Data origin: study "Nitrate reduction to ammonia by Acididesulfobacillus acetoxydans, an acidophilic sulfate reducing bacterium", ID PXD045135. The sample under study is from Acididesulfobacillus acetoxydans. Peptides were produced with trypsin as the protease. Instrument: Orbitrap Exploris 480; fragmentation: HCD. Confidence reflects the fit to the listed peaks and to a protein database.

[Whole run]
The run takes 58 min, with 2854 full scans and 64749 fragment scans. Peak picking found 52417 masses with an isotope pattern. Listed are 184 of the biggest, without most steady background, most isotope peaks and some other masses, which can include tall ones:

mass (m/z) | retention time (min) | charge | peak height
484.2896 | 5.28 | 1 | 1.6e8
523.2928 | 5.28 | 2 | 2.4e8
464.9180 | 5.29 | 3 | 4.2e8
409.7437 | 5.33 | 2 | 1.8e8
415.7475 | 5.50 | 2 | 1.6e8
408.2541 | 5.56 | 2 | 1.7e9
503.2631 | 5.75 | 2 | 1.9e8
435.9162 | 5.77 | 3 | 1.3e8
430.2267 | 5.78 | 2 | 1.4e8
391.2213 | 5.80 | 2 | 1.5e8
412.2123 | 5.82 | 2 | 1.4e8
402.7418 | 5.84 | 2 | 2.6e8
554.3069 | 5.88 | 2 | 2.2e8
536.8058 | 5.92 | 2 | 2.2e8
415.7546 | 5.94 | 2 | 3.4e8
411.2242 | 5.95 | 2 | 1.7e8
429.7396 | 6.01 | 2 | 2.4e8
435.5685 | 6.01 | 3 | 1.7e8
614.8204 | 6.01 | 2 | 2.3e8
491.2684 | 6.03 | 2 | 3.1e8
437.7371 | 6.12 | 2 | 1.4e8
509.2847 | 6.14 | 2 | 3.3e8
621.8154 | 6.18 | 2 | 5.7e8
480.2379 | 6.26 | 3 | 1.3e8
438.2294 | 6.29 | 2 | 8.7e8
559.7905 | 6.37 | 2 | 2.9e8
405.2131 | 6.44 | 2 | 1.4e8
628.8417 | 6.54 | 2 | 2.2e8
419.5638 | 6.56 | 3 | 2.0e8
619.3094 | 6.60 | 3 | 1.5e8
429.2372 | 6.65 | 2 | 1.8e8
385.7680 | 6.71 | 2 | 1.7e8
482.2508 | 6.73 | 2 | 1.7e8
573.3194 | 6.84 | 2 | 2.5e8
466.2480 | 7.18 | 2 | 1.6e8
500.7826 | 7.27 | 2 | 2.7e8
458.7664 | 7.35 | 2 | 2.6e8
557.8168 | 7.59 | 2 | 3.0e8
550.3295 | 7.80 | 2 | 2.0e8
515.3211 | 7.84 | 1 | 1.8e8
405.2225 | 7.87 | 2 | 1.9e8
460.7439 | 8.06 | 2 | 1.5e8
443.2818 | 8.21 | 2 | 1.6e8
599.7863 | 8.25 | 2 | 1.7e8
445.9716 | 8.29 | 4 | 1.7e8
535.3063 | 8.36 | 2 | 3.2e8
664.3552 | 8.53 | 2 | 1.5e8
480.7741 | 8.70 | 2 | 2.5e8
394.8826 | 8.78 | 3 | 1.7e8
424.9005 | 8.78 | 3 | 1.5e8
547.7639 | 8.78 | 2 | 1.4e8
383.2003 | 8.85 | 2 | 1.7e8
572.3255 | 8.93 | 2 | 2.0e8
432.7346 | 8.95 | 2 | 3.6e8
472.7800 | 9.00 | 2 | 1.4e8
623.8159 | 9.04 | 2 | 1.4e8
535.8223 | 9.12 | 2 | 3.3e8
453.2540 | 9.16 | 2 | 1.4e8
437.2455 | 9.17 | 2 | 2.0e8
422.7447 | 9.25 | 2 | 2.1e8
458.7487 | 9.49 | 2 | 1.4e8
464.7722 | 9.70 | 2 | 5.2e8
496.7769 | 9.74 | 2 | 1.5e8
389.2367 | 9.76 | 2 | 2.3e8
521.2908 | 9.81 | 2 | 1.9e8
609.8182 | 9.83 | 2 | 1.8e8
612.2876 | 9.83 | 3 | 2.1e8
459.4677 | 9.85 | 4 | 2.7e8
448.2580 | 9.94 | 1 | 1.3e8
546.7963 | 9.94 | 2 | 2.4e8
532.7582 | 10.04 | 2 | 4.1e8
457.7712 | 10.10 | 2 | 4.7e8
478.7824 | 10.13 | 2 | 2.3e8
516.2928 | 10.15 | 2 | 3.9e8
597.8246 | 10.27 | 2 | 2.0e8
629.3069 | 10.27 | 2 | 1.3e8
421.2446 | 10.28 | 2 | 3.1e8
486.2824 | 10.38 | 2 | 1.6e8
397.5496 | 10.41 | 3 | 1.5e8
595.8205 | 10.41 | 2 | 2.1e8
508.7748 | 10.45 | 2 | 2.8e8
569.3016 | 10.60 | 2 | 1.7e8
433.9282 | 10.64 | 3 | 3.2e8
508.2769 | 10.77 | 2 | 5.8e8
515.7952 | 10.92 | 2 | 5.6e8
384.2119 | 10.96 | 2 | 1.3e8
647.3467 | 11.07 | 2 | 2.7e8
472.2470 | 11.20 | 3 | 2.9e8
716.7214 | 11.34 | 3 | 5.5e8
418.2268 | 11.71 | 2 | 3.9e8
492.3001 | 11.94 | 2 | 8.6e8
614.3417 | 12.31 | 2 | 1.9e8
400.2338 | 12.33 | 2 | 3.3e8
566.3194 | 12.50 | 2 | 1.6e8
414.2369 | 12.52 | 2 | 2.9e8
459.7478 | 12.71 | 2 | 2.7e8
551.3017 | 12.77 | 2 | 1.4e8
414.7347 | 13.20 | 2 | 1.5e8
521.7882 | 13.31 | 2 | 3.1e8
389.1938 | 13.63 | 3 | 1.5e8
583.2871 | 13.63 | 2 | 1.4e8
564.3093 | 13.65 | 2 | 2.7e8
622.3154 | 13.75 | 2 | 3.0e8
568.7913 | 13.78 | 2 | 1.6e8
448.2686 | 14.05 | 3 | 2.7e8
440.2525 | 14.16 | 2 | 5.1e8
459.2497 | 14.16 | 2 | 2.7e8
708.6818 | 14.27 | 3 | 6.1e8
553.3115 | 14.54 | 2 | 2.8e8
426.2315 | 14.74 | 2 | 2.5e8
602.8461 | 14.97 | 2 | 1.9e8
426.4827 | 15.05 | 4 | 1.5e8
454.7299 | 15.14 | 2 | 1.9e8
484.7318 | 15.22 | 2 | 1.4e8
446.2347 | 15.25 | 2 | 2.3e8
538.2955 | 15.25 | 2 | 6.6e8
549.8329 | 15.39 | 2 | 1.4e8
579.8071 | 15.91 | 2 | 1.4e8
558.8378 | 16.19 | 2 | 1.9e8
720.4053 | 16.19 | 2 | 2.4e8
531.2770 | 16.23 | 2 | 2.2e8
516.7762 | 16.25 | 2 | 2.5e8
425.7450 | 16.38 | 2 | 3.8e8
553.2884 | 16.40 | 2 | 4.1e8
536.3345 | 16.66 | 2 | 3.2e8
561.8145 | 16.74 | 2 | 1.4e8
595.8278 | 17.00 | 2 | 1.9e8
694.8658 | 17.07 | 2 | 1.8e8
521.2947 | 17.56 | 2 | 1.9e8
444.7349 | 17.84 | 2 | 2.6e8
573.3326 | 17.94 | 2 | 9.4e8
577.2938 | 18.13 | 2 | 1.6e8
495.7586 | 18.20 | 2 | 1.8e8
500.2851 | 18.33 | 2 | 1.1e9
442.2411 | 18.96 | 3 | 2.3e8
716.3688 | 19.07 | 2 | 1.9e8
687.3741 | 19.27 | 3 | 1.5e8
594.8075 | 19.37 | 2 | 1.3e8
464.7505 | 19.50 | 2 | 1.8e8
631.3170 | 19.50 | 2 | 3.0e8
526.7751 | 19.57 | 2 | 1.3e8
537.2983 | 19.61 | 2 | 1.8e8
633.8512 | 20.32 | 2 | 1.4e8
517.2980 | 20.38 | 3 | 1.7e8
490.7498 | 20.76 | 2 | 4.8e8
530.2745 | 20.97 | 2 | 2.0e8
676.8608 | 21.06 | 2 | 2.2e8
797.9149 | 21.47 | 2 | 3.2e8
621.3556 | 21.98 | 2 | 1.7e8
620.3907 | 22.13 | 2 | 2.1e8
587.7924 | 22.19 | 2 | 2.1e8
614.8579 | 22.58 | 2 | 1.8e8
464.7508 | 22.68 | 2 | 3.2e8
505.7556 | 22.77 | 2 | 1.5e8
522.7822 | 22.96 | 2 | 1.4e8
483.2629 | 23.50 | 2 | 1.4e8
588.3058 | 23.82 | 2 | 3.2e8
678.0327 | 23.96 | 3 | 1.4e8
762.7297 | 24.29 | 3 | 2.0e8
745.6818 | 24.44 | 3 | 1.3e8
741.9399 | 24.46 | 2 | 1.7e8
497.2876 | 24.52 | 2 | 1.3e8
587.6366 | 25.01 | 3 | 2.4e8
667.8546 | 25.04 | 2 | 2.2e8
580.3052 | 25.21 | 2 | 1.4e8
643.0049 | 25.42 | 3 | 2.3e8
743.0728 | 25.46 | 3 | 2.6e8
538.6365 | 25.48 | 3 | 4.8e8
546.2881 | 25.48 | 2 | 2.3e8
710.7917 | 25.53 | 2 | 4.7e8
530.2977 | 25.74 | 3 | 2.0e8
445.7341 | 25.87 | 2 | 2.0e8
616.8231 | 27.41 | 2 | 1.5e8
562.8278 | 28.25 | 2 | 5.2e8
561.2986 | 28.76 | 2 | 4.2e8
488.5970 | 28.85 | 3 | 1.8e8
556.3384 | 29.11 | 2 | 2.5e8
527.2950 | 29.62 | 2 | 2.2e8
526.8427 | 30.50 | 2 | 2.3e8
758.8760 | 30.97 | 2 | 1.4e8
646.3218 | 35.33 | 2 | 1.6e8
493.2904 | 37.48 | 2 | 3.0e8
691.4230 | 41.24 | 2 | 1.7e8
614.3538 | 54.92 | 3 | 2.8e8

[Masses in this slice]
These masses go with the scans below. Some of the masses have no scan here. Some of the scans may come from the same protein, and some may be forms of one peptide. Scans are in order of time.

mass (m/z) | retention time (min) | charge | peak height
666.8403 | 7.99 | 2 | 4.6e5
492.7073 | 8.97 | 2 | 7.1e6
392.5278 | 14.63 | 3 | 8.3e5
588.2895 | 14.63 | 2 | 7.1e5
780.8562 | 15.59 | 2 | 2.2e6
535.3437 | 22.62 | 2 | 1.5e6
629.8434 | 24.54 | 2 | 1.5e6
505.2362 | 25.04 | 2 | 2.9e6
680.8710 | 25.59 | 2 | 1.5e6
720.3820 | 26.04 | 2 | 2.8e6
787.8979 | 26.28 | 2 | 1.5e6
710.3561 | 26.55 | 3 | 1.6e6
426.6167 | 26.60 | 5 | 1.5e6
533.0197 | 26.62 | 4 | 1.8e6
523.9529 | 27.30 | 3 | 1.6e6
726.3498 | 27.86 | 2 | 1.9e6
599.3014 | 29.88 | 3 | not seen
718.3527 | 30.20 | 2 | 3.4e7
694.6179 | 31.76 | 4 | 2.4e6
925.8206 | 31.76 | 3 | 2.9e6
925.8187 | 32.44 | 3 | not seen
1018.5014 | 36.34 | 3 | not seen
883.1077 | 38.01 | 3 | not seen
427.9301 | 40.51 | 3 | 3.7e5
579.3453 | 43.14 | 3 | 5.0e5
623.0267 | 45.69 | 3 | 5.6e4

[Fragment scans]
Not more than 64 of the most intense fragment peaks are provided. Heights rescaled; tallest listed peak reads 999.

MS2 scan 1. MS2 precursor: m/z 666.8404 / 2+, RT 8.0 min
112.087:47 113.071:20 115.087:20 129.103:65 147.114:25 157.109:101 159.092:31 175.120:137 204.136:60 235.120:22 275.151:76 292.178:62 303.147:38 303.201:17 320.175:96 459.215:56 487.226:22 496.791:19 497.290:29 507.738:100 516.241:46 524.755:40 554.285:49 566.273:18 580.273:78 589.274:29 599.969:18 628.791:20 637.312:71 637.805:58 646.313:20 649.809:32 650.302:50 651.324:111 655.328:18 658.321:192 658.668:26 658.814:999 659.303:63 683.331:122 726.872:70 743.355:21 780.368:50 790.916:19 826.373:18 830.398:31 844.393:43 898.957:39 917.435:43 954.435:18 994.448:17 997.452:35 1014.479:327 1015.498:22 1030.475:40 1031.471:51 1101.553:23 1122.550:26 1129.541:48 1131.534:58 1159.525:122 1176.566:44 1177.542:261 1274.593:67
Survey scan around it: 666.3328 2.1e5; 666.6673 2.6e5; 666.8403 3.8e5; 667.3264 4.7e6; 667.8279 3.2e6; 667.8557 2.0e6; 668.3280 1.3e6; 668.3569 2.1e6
Explained peaks: 147.114 (y1), 204.136 (y2), 303.201 (y3), 524.755 (y10(2+)), 1176.566 (y11), 743.355 (b7), 844.393 (b8), 1030.475 (b9), 1129.541 (b10), 129.103 (y1-18), 1031.471 (y10-17), 516.241 (y10-17(2+)), 1159.525 (y11-17), 580.273 (y11-17(2+)), 826.373 (b8-18), 1101.553 (a10), 658.321 (prec-17(2+)), 112.087 (immonium R-17), 159.092 (immonium W)
Suggested sequence: RQEGGSQTWVGK
Chance of being right: 99%
From: Conserved protein (DEACI_2841, A0A8S0W416)
Another precursor seems to contribute: RYPHEFSGGQR (2+), giving 175.120 (y1), 320.175 (b2), 554.285 (b4), 651.324 (y6), 683.331 (b5), 780.368 (y7), 830.398 (b6), 917.435 (b7), 1014.479 (y9), 1177.542 (y10)

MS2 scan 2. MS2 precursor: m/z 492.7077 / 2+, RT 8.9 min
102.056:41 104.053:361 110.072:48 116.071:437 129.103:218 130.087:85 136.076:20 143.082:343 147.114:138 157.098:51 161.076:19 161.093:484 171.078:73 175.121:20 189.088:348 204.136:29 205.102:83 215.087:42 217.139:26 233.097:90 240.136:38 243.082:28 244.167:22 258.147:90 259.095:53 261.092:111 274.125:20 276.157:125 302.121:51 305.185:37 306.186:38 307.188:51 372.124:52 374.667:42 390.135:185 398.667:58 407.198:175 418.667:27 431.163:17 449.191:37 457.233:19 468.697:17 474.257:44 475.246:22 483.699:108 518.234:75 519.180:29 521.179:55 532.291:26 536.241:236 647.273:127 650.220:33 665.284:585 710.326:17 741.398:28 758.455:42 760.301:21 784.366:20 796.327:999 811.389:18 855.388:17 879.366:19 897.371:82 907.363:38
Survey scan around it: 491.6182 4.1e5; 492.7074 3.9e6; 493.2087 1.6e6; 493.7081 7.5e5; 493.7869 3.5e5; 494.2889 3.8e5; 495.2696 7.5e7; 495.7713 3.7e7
Explained peaks: 147.114 (y1), 276.157 (y2), 407.198 (y3), 536.241 (y4), 665.284 (y5), 796.327 (y6), 398.667 (y6(2+)), 897.371 (y7), 449.191 (y7(2+)), 189.088 (b2), 129.103 (y1-18), 130.087 (y1-17), 258.147 (y2-18), 518.234 (y4-18), 647.273 (y5-18), 879.366 (y7-18), 171.078 (b2-18), 302.121 (b3-18), 431.163 (b4-18), 161.093 (a2), 483.699 (prec-18(2+)), 205.102 (internal TM-28), 215.087 (internal TM-18), 233.097 (internal TM), 243.082 (internal ME-18), 259.095 (internal EE), 261.092 (internal ME), 372.124 (internal MEE-18), 390.135 (internal MEE), 519.180 (internal EEME), 521.179 (internal MEEM), 102.056 (immonium E), 104.053 (immonium M)
Suggested sequence: STMEEMEK
Chance of being right: 99%
From: Arginine--tRNA ligase (argS, A0A8S0W6D8)

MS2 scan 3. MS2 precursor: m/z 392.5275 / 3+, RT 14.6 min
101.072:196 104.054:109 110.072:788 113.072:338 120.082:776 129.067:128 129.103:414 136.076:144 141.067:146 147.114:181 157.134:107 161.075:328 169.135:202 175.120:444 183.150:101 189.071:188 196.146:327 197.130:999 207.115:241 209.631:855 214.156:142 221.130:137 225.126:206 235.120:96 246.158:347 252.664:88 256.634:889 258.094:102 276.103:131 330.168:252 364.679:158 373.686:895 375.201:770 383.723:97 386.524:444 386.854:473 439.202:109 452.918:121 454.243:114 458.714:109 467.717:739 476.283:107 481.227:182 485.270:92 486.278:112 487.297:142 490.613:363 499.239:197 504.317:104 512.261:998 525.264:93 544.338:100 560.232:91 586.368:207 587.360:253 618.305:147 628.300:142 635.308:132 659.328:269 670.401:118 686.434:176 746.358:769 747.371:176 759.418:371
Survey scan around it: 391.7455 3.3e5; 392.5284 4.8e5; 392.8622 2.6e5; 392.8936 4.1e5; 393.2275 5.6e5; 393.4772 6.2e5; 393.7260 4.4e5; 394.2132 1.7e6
Explained peaks: 175.120 (y1), 246.158 (y2), 375.201 (y3), 512.261 (y4), 256.634 (y4(2+)), 659.328 (y5), 330.168 (y5(2+)), 746.358 (y6), 373.686 (y6(2+)), 439.202 (y7(2+)), 467.717 (y8(2+)), 364.679 (y6-18(2+)), 458.714 (y8-18(2+)), 225.126 (b2-17), 499.239 (b5-18), 101.072 (a1), 214.156 (a2), 386.524 (prec-18(3+)), 386.854 (prec-17(3+)), 161.075 (internal GM-28), 189.071 (internal GM), 258.094 (internal GMS-18), 276.103 (internal GMS), 104.054 (immonium M), 110.072 (immonium H), 120.082 (immonium F)
Suggested sequence: QLGMSFHEAR
Chance of being right: 99%
From: Homeodomain-like (DEACI_0869, A0A8S0XVC5)

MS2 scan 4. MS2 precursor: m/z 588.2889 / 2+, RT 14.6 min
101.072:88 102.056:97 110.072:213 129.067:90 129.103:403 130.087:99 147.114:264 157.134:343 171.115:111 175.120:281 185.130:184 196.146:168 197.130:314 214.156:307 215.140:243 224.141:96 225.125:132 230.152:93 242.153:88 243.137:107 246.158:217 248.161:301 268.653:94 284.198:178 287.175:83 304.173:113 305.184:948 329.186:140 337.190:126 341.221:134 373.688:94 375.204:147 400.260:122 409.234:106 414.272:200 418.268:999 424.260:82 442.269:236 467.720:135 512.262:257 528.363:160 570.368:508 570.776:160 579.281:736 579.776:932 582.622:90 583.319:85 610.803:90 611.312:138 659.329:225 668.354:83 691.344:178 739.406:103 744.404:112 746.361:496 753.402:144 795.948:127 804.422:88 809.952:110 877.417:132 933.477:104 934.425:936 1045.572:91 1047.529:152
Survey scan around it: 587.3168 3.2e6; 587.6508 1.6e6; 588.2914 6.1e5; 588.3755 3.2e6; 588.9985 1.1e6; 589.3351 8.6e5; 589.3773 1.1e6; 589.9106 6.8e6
The same neutral mass as scan 3, in a different charge state and at about the same time. Recurring here: scan 3's y1, y2, y3, y4, y5, y6, y6(2+) and y8(2+).
Explained peaks: 175.120 (y1), 246.158 (y2), 375.204 (y3), 512.262 (y4), 659.329 (y5), 746.361 (y6), 373.688 (y6(2+)), 877.417 (y7), 934.425 (y8), 467.720 (y8(2+)), 1047.529 (y9), 242.153 (b2), 224.141 (b2-18), 225.125 (b2-17), 101.072 (a1), 214.156 (a2), 579.281 (prec-18(2+)), 579.776 (prec-17(2+)), 102.056 (immonium E), 110.072 (immonium H)
Suggested sequence: QLGMSFHEAR
Chance of being right: 99%
From: Homeodomain-like (DEACI_0869, A0A8S0XVC5)

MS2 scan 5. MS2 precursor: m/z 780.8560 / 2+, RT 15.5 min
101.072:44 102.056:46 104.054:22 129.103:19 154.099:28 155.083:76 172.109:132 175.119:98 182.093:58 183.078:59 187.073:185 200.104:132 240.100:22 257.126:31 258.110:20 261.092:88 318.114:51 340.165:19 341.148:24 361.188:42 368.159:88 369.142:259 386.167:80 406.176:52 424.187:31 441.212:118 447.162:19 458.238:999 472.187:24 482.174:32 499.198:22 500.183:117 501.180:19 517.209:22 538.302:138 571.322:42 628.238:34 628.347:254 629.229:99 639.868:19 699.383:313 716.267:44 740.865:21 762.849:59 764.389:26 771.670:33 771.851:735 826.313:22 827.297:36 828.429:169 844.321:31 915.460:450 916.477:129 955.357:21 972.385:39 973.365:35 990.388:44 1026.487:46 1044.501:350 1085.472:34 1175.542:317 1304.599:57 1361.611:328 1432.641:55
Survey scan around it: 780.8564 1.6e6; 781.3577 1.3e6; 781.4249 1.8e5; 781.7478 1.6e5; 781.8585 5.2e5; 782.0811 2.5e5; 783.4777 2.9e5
Explained peaks: 175.119 (y1), 361.188 (y3), 458.238 (y4), 571.322 (y5), 628.347 (y6), 699.383 (y7), 828.429 (y8), 915.460 (y9), 1044.501 (y10), 1175.542 (y11), 1304.599 (y12), 1361.611 (y13), 1432.641 (y14), 200.104 (b2), 257.126 (b3), 386.167 (b4), 517.209 (b5), 990.388 (b10), 441.212 (y4-17), 1026.487 (y10-18), 182.093 (b2-18), 183.078 (b2-17), 240.100 (b3-17), 368.159 (b4-18), 369.142 (b4-17), 499.198 (b5-18), 500.183 (b5-17), 628.238 (b6-18), 629.229 (b6-17), 716.267 (b7-17), 844.321 (b8-18), 972.385 (b10-18), 973.365 (b10-17), 1085.472 (b11-18), 101.072 (a1), 172.109 (a2), 771.851 (prec-18(2+)), 155.083 (internal PG), 187.073 (internal GE), 258.110 (internal AGE), 261.092 (internal EM), 318.114 (internal GEM), 102.056 (immonium E), 104.054 (immonium M)
Suggested sequence: QAGEMESEAGIPGER
Chance of being right: 99%
From: Arginine--tRNA ligase (argS, A0A8S0W6D8)

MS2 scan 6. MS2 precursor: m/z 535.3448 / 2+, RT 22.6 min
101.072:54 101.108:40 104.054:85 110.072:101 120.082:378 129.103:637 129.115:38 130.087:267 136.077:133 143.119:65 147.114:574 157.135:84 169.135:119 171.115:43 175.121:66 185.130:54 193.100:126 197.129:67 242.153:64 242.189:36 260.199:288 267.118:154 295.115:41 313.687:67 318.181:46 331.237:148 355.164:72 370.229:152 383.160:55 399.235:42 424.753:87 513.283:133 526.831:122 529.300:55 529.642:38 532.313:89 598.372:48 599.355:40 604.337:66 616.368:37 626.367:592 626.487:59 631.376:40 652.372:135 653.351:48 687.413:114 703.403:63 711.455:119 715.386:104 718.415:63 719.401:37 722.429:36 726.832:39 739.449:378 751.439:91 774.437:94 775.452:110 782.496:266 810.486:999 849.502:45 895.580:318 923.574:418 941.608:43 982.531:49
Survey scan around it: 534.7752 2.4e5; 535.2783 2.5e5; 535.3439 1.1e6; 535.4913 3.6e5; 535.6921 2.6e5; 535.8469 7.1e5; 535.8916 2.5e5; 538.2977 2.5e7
Explained peaks: 147.114 (y1), 260.199 (y2), 331.237 (y3), 399.235 (b3), 513.283 (b4), 626.367 (b5), 313.687 (b5(2+)), 739.449 (b6), 370.229 (b6(2+)), 810.486 (b7), 923.574 (b8), 129.103 (y1-18), 130.087 (y1-17), 242.189 (y2-18), 722.429 (b6-17), 129.115 (a1), 598.372 (a5), 711.455 (a6), 782.496 (a7), 895.580 (a8), 526.831 (prec-17(2+)), 157.135 (internal LA-28), 185.130 (internal LA), 101.108 (immonium K)
Suggested sequence: RIENLLALK
Chance of being right: 90%
From: Homeodomain-like (DEACI_0869, A0A8S0XVC5)

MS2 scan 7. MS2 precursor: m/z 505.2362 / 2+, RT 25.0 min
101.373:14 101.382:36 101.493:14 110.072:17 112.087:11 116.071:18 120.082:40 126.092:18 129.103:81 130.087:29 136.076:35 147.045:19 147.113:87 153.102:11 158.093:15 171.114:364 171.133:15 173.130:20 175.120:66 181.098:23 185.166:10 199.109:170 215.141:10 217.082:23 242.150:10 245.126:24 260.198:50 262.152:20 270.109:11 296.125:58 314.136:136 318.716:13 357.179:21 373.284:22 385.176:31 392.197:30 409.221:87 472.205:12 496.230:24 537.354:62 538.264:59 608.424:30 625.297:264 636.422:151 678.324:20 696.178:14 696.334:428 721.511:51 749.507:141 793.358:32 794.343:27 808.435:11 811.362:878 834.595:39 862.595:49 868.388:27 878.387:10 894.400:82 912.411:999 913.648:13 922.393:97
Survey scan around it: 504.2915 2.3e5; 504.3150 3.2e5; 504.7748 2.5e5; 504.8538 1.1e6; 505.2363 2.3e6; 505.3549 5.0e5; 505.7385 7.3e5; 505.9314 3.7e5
Explained peaks: no assignments
Suggested sequence: none found

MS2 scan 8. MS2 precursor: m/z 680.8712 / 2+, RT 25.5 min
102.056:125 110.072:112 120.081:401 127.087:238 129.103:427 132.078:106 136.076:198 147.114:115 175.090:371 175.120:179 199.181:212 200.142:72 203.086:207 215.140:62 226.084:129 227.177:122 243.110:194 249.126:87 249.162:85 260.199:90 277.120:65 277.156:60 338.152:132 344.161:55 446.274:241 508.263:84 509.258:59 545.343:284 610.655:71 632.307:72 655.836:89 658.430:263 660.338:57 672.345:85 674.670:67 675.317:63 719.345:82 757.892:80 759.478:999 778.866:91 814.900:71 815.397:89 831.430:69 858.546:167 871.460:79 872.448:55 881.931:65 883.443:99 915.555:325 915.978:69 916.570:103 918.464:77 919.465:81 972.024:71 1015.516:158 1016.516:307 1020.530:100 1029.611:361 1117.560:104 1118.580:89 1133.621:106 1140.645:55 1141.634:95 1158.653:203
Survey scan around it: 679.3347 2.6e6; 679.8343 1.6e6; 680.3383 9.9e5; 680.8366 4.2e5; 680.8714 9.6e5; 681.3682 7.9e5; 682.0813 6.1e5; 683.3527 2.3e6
Explained peaks: 175.120 (y1), 446.274 (y4), 545.343 (y5), 658.430 (y6), 759.478 (y7), 858.546 (y8), 1029.611 (y10), 1158.653 (y11), 203.086 (b2), 1140.645 (y11-18), 1141.634 (y11-17), 175.090 (a2), 215.140 (internal TI), 102.056 (immonium E)
Suggested sequence: AMENGVTIVGLTR
Chance of being right: 99%
From: Transcription attenuation protein MtrB (DEACI_1976, A0A8S0WGX2)

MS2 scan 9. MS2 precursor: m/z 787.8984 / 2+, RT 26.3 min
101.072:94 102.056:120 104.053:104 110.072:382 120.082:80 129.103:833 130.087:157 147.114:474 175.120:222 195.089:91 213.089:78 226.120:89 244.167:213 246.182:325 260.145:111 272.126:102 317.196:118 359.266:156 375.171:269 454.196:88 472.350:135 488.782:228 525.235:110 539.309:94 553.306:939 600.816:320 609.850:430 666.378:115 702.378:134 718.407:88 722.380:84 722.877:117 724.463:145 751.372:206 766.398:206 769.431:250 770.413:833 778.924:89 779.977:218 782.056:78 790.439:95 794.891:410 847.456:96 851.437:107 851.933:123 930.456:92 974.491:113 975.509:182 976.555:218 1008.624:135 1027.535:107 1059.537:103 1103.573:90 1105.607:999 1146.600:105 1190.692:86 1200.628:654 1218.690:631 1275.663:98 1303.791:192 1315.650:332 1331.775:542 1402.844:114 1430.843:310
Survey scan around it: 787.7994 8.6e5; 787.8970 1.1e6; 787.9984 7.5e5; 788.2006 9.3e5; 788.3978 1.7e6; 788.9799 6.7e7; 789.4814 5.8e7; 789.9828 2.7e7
Explained peaks: 175.120 (y1), 718.407 (y5), 847.456 (y6), 975.509 (y7), 1103.573 (y8), 1200.628 (y9), 600.816 (y9(2+)), 1315.650 (y10), 722.380 (y11(2+)), 260.145 (b2), 375.171 (b3), 101.072 (immonium Q), 102.056 (immonium E), 104.053 (immonium M), 722.877 (y11(2+) 13C)
Suggested sequence: MKDPQQEMWIIR
Chance of being right: 99%
From: Thiamine diphosphokinase (DEACI_0842, A0A8S0W9P0)

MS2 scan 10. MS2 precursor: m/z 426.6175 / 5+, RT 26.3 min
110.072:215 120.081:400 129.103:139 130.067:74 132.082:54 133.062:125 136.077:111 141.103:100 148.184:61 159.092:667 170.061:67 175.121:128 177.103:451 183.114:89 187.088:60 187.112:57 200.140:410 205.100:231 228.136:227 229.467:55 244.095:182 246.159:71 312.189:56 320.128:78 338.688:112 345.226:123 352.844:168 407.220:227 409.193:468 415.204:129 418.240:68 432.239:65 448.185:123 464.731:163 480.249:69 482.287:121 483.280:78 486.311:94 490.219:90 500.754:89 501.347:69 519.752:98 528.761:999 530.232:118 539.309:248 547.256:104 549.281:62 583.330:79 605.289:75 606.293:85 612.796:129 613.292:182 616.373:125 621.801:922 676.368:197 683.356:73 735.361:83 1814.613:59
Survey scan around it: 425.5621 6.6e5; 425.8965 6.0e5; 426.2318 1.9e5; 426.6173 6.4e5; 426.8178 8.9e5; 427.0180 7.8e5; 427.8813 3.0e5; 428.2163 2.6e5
Explained peaks: 175.121 (y1), 246.159 (y2), 345.226 (y3), 482.287 (y4), 539.309 (y5), 676.368 (y6), 338.688 (y6(2+)), 407.220 (y7(2+)), 464.731 (y8(2+)), 528.761 (y10(2+)), 352.844 (y10(3+)), 621.801 (y11(2+)), 735.361 (y13(2+)), 205.100 (b2), 320.128 (b3), 448.185 (b4), 547.256 (b5), 519.752 (y10-18(2+)), 612.796 (y11-18(2+)), 613.292 (y11-17(2+)), 187.088 (b2-18), 530.232 (b5-17), 177.103 (a2), 200.140 (internal QV-28), 228.136 (internal QV), 244.095 (internal DQ), 110.072 (immonium H), 120.081 (immonium F), 159.092 (immonium W)
Suggested sequence: GFDQVINIWGADHHGHVAR
Chance of being right: 99%
From: Arginine--tRNA ligase (argS, A0A8S0W6D8)

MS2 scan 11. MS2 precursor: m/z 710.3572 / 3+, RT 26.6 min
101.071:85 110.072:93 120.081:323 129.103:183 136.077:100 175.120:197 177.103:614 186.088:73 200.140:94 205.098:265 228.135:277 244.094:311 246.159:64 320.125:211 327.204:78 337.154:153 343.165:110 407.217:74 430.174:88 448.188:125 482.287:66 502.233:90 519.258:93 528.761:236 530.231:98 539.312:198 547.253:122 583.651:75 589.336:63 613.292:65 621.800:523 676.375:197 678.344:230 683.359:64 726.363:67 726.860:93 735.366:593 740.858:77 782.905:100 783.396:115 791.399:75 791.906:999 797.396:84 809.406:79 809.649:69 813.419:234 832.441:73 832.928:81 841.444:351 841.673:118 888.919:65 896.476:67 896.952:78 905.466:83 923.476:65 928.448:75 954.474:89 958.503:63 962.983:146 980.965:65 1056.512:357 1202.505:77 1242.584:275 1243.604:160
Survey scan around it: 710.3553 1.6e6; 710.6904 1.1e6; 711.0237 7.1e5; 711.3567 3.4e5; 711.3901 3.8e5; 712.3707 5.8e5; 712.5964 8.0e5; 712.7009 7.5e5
The same neutral mass as scan 10, in a different charge state and at about the same time. The peaks in common include scan 10's y2, y4, y5, y6, y7(2+), y10(2+), y11(2+) and y13(2+).
Explained peaks: 175.120 (y1), 246.159 (y2), 482.287 (y4), 539.312 (y5), 676.375 (y6), 813.419 (y7), 407.217 (y7(2+)), 928.448 (y8), 1056.512 (y10), 528.761 (y10(2+)), 1242.584 (y11), 621.800 (y11(2+)), 678.344 (y12(2+)), 735.366 (y13(2+)), 791.906 (y14(2+)), 841.444 (y15(2+)), 905.466 (y16(2+)), 962.983 (y17(2+)), 205.098 (b2), 320.125 (b3), 448.188 (b4), 547.253 (b5), 613.292 (y11-17(2+)), 726.363 (y13-18(2+)), 726.860 (y13-17(2+)), 782.905 (y14-18(2+)), 783.396 (y14-17(2+)), 832.441 (y15-18(2+)), 832.928 (y15-17(2+)), 896.476 (y16-18(2+)), 896.952 (y16-17(2+)), 954.474 (y17-17(2+)), 430.174 (b4-18), 530.231 (b5-17), 177.103 (a2), 519.258 (a5), 200.140 (internal QV-28), 228.135 (internal QV), 244.094 (internal DQ), 327.204 (internal VIN), 343.165 (internal DQV), 101.071 (immonium Q), 110.072 (immonium H), 120.081 (immonium F)
Suggested sequence: GFDQVINIWGADHHGHVAR
Chance of being right: 99%
From: Arginine--tRNA ligase (argS, A0A8S0W6D8)

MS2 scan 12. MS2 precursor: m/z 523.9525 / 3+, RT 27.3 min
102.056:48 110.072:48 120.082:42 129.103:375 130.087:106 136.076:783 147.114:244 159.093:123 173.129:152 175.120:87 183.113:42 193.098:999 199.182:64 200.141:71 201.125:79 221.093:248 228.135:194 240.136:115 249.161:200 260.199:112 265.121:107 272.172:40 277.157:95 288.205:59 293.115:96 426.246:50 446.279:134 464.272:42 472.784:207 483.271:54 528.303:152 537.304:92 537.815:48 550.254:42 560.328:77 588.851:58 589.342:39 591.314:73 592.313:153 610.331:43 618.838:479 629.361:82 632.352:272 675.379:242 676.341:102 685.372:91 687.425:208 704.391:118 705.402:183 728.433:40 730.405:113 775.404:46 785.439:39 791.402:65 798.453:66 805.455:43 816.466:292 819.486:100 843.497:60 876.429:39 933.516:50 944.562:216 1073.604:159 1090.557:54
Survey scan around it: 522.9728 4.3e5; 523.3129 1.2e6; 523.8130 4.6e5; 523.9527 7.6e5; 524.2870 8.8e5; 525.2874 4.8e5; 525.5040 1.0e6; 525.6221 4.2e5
Explained peaks: 147.114 (y1), 260.199 (y2), 446.279 (y3), 687.425 (y6), 816.466 (y7), 944.562 (y8), 472.784 (y8(2+)), 1073.604 (y9), 537.304 (y9(2+)), 618.838 (y10(2+)), 675.379 (y11(2+)), 221.093 (b2), 129.103 (y1-18), 130.087 (y1-17), 798.453 (y7-18), 464.272 (y8-17(2+)), 528.303 (y9-18(2+)), 193.098 (a2), 249.161 (internal YI-28), 265.121 (internal YE-28), 277.157 (internal YI), 293.115 (internal YE), 550.254 (internal YEKE), 102.056 (immonium E), 136.076 (immonium Y), 159.093 (immonium W)
Suggested sequence: GYIYEKEGALWLK
Chance of being right: 99%
From: Arginine--tRNA ligase (argS, A0A8S0W6D8)

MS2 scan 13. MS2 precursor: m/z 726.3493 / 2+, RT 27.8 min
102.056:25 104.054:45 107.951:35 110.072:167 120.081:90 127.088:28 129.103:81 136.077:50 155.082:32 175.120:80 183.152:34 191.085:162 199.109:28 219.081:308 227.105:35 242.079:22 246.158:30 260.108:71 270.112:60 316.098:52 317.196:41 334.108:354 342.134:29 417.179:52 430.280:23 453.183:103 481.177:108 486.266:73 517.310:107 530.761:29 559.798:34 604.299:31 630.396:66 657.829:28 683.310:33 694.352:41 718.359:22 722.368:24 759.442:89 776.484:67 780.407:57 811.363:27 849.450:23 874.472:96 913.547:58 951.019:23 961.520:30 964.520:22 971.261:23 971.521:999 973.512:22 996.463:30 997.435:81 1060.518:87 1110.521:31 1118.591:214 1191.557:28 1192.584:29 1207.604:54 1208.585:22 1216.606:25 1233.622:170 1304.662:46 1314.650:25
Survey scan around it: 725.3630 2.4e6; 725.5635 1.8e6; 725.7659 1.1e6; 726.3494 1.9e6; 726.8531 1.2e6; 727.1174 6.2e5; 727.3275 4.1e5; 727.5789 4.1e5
Explained peaks: 175.120 (y1), 246.158 (y2), 317.196 (y3), 430.280 (y4), 517.310 (y5), 630.396 (y6), 759.442 (y7), 874.472 (y8), 971.521 (y9), 486.266 (y9(2+)), 1118.591 (y10), 559.798 (y10(2+)), 1233.622 (y11), 1304.662 (y12), 219.081 (b2), 334.108 (b3), 481.177 (b4), 1216.606 (y11-17), 155.082 (b2-64), 270.112 (b3-64), 316.098 (b3-18), 417.179 (b4-64), 191.085 (a2), 453.183 (a4), 694.352 (prec-64(2+)), 342.134 (internal PDE), 102.056 (immonium E), 104.054 (immonium M), 120.081 (immonium F)
Suggested sequence: M(+15.99)ADFPDEISLAAR
Chance of being right: 99%
From: Arginine--tRNA ligase (argS, A0A8S0W6D8)
Another precursor seems to contribute: NPVRLPVHPEAFSDHPLWQEYSER (4+), giving 776.484 (b7), 811.363 (y6), 913.547 (b8), 1110.521 (y8)

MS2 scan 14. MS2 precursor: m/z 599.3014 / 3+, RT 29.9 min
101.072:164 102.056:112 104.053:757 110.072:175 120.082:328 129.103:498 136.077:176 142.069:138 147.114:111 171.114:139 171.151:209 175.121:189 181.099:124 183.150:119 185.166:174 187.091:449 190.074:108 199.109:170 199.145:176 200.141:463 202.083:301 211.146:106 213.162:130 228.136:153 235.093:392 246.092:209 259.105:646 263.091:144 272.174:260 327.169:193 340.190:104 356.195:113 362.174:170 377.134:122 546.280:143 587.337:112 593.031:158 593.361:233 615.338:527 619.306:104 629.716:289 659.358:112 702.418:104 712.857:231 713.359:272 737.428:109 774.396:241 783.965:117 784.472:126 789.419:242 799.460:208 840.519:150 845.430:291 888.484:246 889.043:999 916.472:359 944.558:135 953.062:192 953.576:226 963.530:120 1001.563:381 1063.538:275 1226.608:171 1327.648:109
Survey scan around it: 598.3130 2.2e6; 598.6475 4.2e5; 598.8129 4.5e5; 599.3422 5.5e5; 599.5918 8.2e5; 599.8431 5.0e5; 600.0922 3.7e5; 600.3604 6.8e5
Explained peaks: 175.121 (y1), 546.280 (y4), 659.358 (y5), 774.396 (y6), 845.430 (y7), 916.472 (y8), 1063.538 (y9), 1226.608 (y10), 1327.648 (y11), 712.857 (y12(2+)), 202.083 (b2), 259.105 (b3), 362.174 (internal PTY), 110.072 (immonium H), 120.082 (immonium F), 136.077 (immonium Y), 713.359 (y12(2+) 13C)
Suggested sequence: SNGIPTYFAADIAYHR
Chance of being right: 99%
From: Arginine--tRNA ligase (argS, A0A8S0W6D8)

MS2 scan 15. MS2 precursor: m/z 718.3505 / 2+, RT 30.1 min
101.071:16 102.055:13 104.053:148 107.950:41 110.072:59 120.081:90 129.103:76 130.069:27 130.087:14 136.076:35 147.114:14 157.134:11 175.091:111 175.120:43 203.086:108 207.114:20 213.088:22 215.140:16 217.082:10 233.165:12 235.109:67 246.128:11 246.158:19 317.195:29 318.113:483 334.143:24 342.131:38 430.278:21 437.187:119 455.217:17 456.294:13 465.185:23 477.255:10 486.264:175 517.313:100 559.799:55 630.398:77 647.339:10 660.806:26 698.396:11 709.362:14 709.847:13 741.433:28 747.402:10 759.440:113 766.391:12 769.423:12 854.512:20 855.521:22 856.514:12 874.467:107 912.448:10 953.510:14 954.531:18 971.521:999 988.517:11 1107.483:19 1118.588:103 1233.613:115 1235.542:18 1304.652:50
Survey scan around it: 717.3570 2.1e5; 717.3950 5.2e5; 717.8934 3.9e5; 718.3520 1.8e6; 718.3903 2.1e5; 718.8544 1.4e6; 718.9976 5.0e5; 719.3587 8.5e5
Relative to scan 13, this peptide measures about 16.00 Da lighter. Recurring here: that scan's y7, y8, y9, y9(2+), y10, y10(2+), y11 and y12. Moved by the same mass: that scan's b2 to 203.086, b3 to 318.113, b4 to 465.185.
Explained peaks: 175.120 (y1), 246.158 (y2), 317.195 (y3), 430.278 (y4), 517.313 (y5), 630.398 (y6), 759.440 (y7), 874.467 (y8), 971.521 (y9), 486.264 (y9(2+)), 1118.588 (y10), 559.799 (y10(2+)), 1233.613 (y11), 1304.652 (y12), 203.086 (b2), 318.113 (b3), 465.185 (b4), 741.433 (y7-18), 953.510 (y9-18), 477.255 (y9-18(2+)), 175.091 (a2), 437.187 (a4), 213.088 (internal PD), 334.143 (internal ADF), 342.131 (internal PDE), 455.217 (internal PDEI), 102.055 (immonium E), 104.053 (immonium M), 120.081 (immonium F)
Suggested sequence: MADFPDEISLAAR
Chance of being right: 99%
From: Arginine--tRNA ligase (argS, A0A8S0W6D8)

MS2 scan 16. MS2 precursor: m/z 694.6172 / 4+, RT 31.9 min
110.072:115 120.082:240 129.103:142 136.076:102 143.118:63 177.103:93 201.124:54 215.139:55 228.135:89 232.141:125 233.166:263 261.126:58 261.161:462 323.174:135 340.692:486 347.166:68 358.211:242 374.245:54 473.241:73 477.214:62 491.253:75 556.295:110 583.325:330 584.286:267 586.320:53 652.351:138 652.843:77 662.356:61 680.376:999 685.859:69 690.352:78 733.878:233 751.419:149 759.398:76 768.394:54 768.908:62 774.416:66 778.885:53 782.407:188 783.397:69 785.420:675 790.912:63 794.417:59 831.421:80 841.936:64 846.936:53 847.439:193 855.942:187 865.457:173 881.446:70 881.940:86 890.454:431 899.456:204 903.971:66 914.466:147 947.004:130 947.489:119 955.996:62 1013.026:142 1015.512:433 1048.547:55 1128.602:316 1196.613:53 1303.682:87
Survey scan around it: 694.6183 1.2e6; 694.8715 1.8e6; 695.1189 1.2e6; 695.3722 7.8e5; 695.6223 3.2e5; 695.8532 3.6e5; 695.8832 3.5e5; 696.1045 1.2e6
Explained peaks: 261.161 (y2), 358.211 (y3), 583.325 (y5), 680.376 (y6), 340.692 (y6(2+)), 751.419 (y7), 865.457 (y8), 584.286 (b5), 794.417 (b7), 1303.682 (b12), 652.351 (b12(2+)), 782.407 (b14(2+)), 855.942 (b15(2+)), 899.456 (b16(2+)), 955.996 (b17(2+)), 1013.026 (b18(2+)), 1048.547 (b19(2+)), 129.103 (y1-18), 903.971 (y16-17(2+)), 846.936 (b15-18(2+)), 890.454 (b16-18(2+)), 947.004 (b17-18(2+)), 177.103 (a2), 556.295 (a5), 201.124 (internal SL), 215.139 (internal TI), 228.135 (internal LN), 261.126 (internal PY), 323.174 (internal PPQ), 110.072 (immonium H), 120.082 (immonium F), 136.076 (immonium Y)
Suggested sequence: GFELHPIGTIHTPYFSLNAPPQPNK
Chance of being right: 99%
From: Uncharacterized domain UPF0066, YaeB-like domain (DEACI_1298, A0A8S0Y2D2)

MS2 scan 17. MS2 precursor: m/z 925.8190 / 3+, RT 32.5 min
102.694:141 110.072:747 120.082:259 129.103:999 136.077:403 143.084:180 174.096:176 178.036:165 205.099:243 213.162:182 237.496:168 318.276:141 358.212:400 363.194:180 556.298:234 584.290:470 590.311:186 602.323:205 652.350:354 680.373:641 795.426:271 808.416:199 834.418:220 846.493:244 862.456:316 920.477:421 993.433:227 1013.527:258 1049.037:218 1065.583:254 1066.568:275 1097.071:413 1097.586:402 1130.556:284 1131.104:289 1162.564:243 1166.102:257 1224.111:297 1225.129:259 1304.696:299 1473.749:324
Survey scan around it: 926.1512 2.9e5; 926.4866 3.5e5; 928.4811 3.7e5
Same neutral mass as scan 16, in a different charge state. The peaks in common include scan 16's b5, b12(2+), y3 and y6.
Explained peaks: 358.212 (y3), 680.373 (y6), 205.099 (b2), 584.290 (b5), 1065.583 (b10), 652.350 (b12(2+)), 1097.071 (b20(2+)), 129.103 (y1-18), 110.072 (immonium H), 120.082 (immonium F), 136.077 (immonium Y)
Suggested sequence: GFELHPIGTIHTPYFSLNAPPQPNK
Chance of being right: 90%
From: Uncharacterized domain UPF0066, YaeB-like domain (DEACI_1298, A0A8S0Y2D2)

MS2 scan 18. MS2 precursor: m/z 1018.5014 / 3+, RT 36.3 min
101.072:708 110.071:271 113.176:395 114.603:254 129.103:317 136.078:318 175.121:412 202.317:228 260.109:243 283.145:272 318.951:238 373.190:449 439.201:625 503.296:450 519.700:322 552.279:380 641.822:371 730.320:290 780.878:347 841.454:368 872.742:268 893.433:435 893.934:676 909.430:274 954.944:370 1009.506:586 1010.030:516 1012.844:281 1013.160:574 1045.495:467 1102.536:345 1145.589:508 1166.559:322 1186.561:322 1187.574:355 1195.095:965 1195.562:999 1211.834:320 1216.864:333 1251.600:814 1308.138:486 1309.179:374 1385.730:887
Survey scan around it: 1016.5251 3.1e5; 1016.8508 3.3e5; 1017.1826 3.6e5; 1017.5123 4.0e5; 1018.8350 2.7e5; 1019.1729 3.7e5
Explained peaks: 175.121 (y1), 503.296 (y4), 1145.589 (y10), 641.822 (y11(2+)), 893.433 (y16(2+)), 1102.536 (y20(2+)), 1166.559 (y21(2+)), 1251.600 (y23(2+)), 1308.138 (y24(2+)), 439.201 (b3), 552.279 (b4), 954.944 (b17(2+)), 1186.561 (y22-17(2+)), 283.145 (a2), 101.072 (immonium Q), 110.071 (immonium H), 136.078 (immonium Y), 893.934 (y16(2+) 13C)
Suggested sequence: YFQILGQDAPIPEGGYHGEDLLDTVQR + a sodium ion in place of a proton (+21.982 Da) (site open)
Chance of being right: 40%
From: Arginine--tRNA ligase (argS, A0A8S0W6D8), if the peptide is right

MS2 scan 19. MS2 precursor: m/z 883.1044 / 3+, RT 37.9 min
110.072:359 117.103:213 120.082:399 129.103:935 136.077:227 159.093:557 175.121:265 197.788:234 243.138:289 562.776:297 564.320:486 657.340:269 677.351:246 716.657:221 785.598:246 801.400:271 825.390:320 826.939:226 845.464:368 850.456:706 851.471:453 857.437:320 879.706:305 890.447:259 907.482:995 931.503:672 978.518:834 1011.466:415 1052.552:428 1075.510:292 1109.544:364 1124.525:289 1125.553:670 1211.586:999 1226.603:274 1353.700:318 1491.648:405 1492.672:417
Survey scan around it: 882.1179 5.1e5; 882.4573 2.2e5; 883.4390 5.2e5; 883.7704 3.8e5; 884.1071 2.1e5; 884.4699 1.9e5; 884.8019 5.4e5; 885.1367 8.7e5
Explained peaks: 175.121 (y1), 850.456 (y7), 907.482 (y8), 978.518 (y9), 825.390 (b7), 1011.466 (b8), 1124.525 (b9), 562.776 (b9(2+)), 890.447 (y8-17), 1075.510 (y19-17(2+)), 1125.553 (y20-18(2+)), 110.072 (immonium H), 120.082 (immonium F), 159.093 (immonium W)
Suggested sequence: HLETENTWIESSEIAGPGFINFR
Chance of being right: 90%
From: Arginine--tRNA ligase (argS, A0A8S0W6D8)

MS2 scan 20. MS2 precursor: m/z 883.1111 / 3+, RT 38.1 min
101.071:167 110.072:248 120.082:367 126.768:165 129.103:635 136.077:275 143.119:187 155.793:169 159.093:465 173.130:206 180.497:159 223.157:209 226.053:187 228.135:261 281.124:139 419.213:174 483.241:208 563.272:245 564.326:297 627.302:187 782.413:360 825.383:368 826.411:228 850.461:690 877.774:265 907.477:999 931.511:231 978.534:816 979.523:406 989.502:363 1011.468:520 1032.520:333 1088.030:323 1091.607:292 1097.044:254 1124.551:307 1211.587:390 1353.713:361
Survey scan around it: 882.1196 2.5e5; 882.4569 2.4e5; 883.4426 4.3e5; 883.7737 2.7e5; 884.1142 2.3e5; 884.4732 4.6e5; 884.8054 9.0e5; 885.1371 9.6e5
The same precursor as scan 19 and at about the same time. The peaks in common include scan 19's b7, b8, y7, y8 and y9.
Explained peaks: 850.461 (y7), 907.477 (y8), 978.534 (y9), 1091.607 (y10), 825.383 (b7), 1011.468 (b8), 1124.551 (b9), 627.302 (b10(2+)), 419.213 (y3-17), 223.157 (a2), 228.135 (internal IN), 110.072 (immonium H), 120.082 (immonium F), 159.093 (immonium W)
Suggested sequence: HLETENTWIESSEIAGPGFINFR
Chance of being right: 90%
From: Arginine--tRNA ligase (argS, A0A8S0W6D8)

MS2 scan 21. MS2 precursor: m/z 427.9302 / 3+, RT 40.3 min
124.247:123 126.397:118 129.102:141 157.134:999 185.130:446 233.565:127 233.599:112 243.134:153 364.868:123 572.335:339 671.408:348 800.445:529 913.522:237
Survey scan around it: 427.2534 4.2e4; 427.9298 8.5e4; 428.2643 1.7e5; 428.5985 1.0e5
Explained peaks: 572.335 (y4), 671.408 (y5), 800.445 (y6), 913.522 (y7), 185.130 (b2), 157.134 (a2), 243.134 (internal LE)
Suggested sequence: ALALLEVFHLR
Chance of being right: 99%
From: ABC transporter (DEACI_0432, A0A8S0VVM5)

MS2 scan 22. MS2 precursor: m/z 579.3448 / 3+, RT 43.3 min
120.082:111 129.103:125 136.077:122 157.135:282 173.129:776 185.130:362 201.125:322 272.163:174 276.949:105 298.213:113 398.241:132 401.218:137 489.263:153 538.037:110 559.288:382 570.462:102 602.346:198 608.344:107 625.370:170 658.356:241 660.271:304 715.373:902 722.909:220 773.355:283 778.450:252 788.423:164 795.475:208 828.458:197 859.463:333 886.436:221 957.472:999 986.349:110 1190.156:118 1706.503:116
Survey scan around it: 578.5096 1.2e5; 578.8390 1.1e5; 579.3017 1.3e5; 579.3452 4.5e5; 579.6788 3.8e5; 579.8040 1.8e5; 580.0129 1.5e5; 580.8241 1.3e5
Explained peaks: 401.218 (y3), 559.288 (y5), 658.356 (y6), 715.373 (y7), 828.458 (y8), 625.370 (b6), 795.475 (b8), 608.344 (b6-17), 778.450 (b8-17), 398.241 (internal VIAN)
Suggested sequence: QVIANVLGILGVSAPER
Chance of being right: 90%
From: Arginine--tRNA ligase (argS, A0A8S0W6D8)

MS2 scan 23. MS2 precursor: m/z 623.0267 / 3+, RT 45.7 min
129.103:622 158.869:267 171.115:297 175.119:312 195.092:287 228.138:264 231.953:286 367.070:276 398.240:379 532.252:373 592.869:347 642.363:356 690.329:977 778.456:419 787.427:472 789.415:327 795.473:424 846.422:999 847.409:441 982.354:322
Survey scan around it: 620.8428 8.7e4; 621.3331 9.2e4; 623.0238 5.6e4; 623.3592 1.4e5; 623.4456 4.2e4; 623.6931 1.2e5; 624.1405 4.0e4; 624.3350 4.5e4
Relative to scan 22, the neutral mass is about 131.05 Da heavier. Shared peaks include scan 22's b8. Moved by the same mass: that scan's y3 to 532.252 (y4 here), y5 to 690.329 (y6 here), y7 to 846.422 (y8 here).
Explained peaks: 532.252 (y4), 690.329 (y6), 846.422 (y8), 228.138 (b2), 795.473 (b8), 778.456 (b8-17), 171.115 (internal LG), 398.240 (internal VIAN)
Suggested sequence: QVIANVLGILGVSAPERM
Chance of being right: 90%
From: Arginine--tRNA ligase (argS, A0A8S0W6D8)

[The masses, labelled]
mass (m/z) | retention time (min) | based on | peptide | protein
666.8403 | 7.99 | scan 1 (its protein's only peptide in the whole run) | RQEGGSQTWVGK | Conserved protein (A0A8S0W416) (rests on one peptide)
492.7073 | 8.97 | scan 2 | STMEEMEK | argS
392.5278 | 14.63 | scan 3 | QLGMSFHEAR | Homeodomain-like (A0A8S0XVC5)
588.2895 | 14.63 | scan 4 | QLGMSFHEAR | Homeodomain-like (A0A8S0XVC5)
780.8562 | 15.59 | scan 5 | QAGEMESEAGIPGER | argS
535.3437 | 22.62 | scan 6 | RIENLLALK | Homeodomain-like (A0A8S0XVC5)
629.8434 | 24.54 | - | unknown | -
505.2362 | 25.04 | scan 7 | unknown | -
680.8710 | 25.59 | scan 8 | AMENGVTIVGLTR | Transcription attenuation protein MtrB (A0A8S0WGX2)
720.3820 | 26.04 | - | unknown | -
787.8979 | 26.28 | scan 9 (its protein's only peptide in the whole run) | MKDPQQEMWIIR | Thiamine diphosphokinase (A0A8S0W9P0) (rests on one peptide)
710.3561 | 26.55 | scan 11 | GFDQVINIWGADHHGHVAR | argS
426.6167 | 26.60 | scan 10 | GFDQVINIWGADHHGHVAR | argS
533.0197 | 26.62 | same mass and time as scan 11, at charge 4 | GFDQVINIWGADHHGHVAR | argS
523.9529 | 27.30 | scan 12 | GYIYEKEGALWLK | argS
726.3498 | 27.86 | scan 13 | M(+15.99)ADFPDEISLAAR | argS
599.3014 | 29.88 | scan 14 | SNGIPTYFAADIAYHR | argS
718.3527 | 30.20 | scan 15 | MADFPDEISLAAR | argS
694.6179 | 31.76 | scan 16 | GFELHPIGTIHTPYFSLNAPPQPNK | Uncharacterized domain UPF0066, YaeB-like domain (A0A8S0Y2D2)
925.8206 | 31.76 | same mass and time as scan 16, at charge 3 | GFELHPIGTIHTPYFSLNAPPQPNK | Uncharacterized domain UPF0066, YaeB-like domain (A0A8S0Y2D2)
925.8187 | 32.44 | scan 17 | GFELHPIGTIHTPYFSLNAPPQPNK | Uncharacterized domain UPF0066, YaeB-like domain (A0A8S0Y2D2)
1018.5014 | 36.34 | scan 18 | YFQILGQDAPIPEGGYHGEDLLDTVQR, carrying a sodium ion in place of a proton (+21.982 Da) at an undetermined site (only a guess) | argS, if the peptide is right
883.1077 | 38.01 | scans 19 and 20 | HLETENTWIESSEIAGPGFINFR | argS
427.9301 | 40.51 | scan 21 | ALALLEVFHLR | ABC transporter (A0A8S0VVM5)
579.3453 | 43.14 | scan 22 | QVIANVLGILGVSAPER | argS
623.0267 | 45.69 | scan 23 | QVIANVLGILGVSAPERM | argS

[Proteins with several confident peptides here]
- Scans 2, 5, 10, 11, 12, 13, 14, 15, 19, 20, 22 and 23: 9 peptides of Arginine--tRNA ligase (argS, A0A8S0W6D8). These scans cover residues 75-97, 277-284, 286-298, 313-328, 334-352, 453-467, 485-497 and 544-561 of its 561 residues. Scan 18 may belong here too.
- Scans 3, 4 and 6: 2 peptides of Homeodomain-like (DEACI_0869, A0A8S0XVC5). These scans cover residues 116-124 and 138-147 of its 389 residues.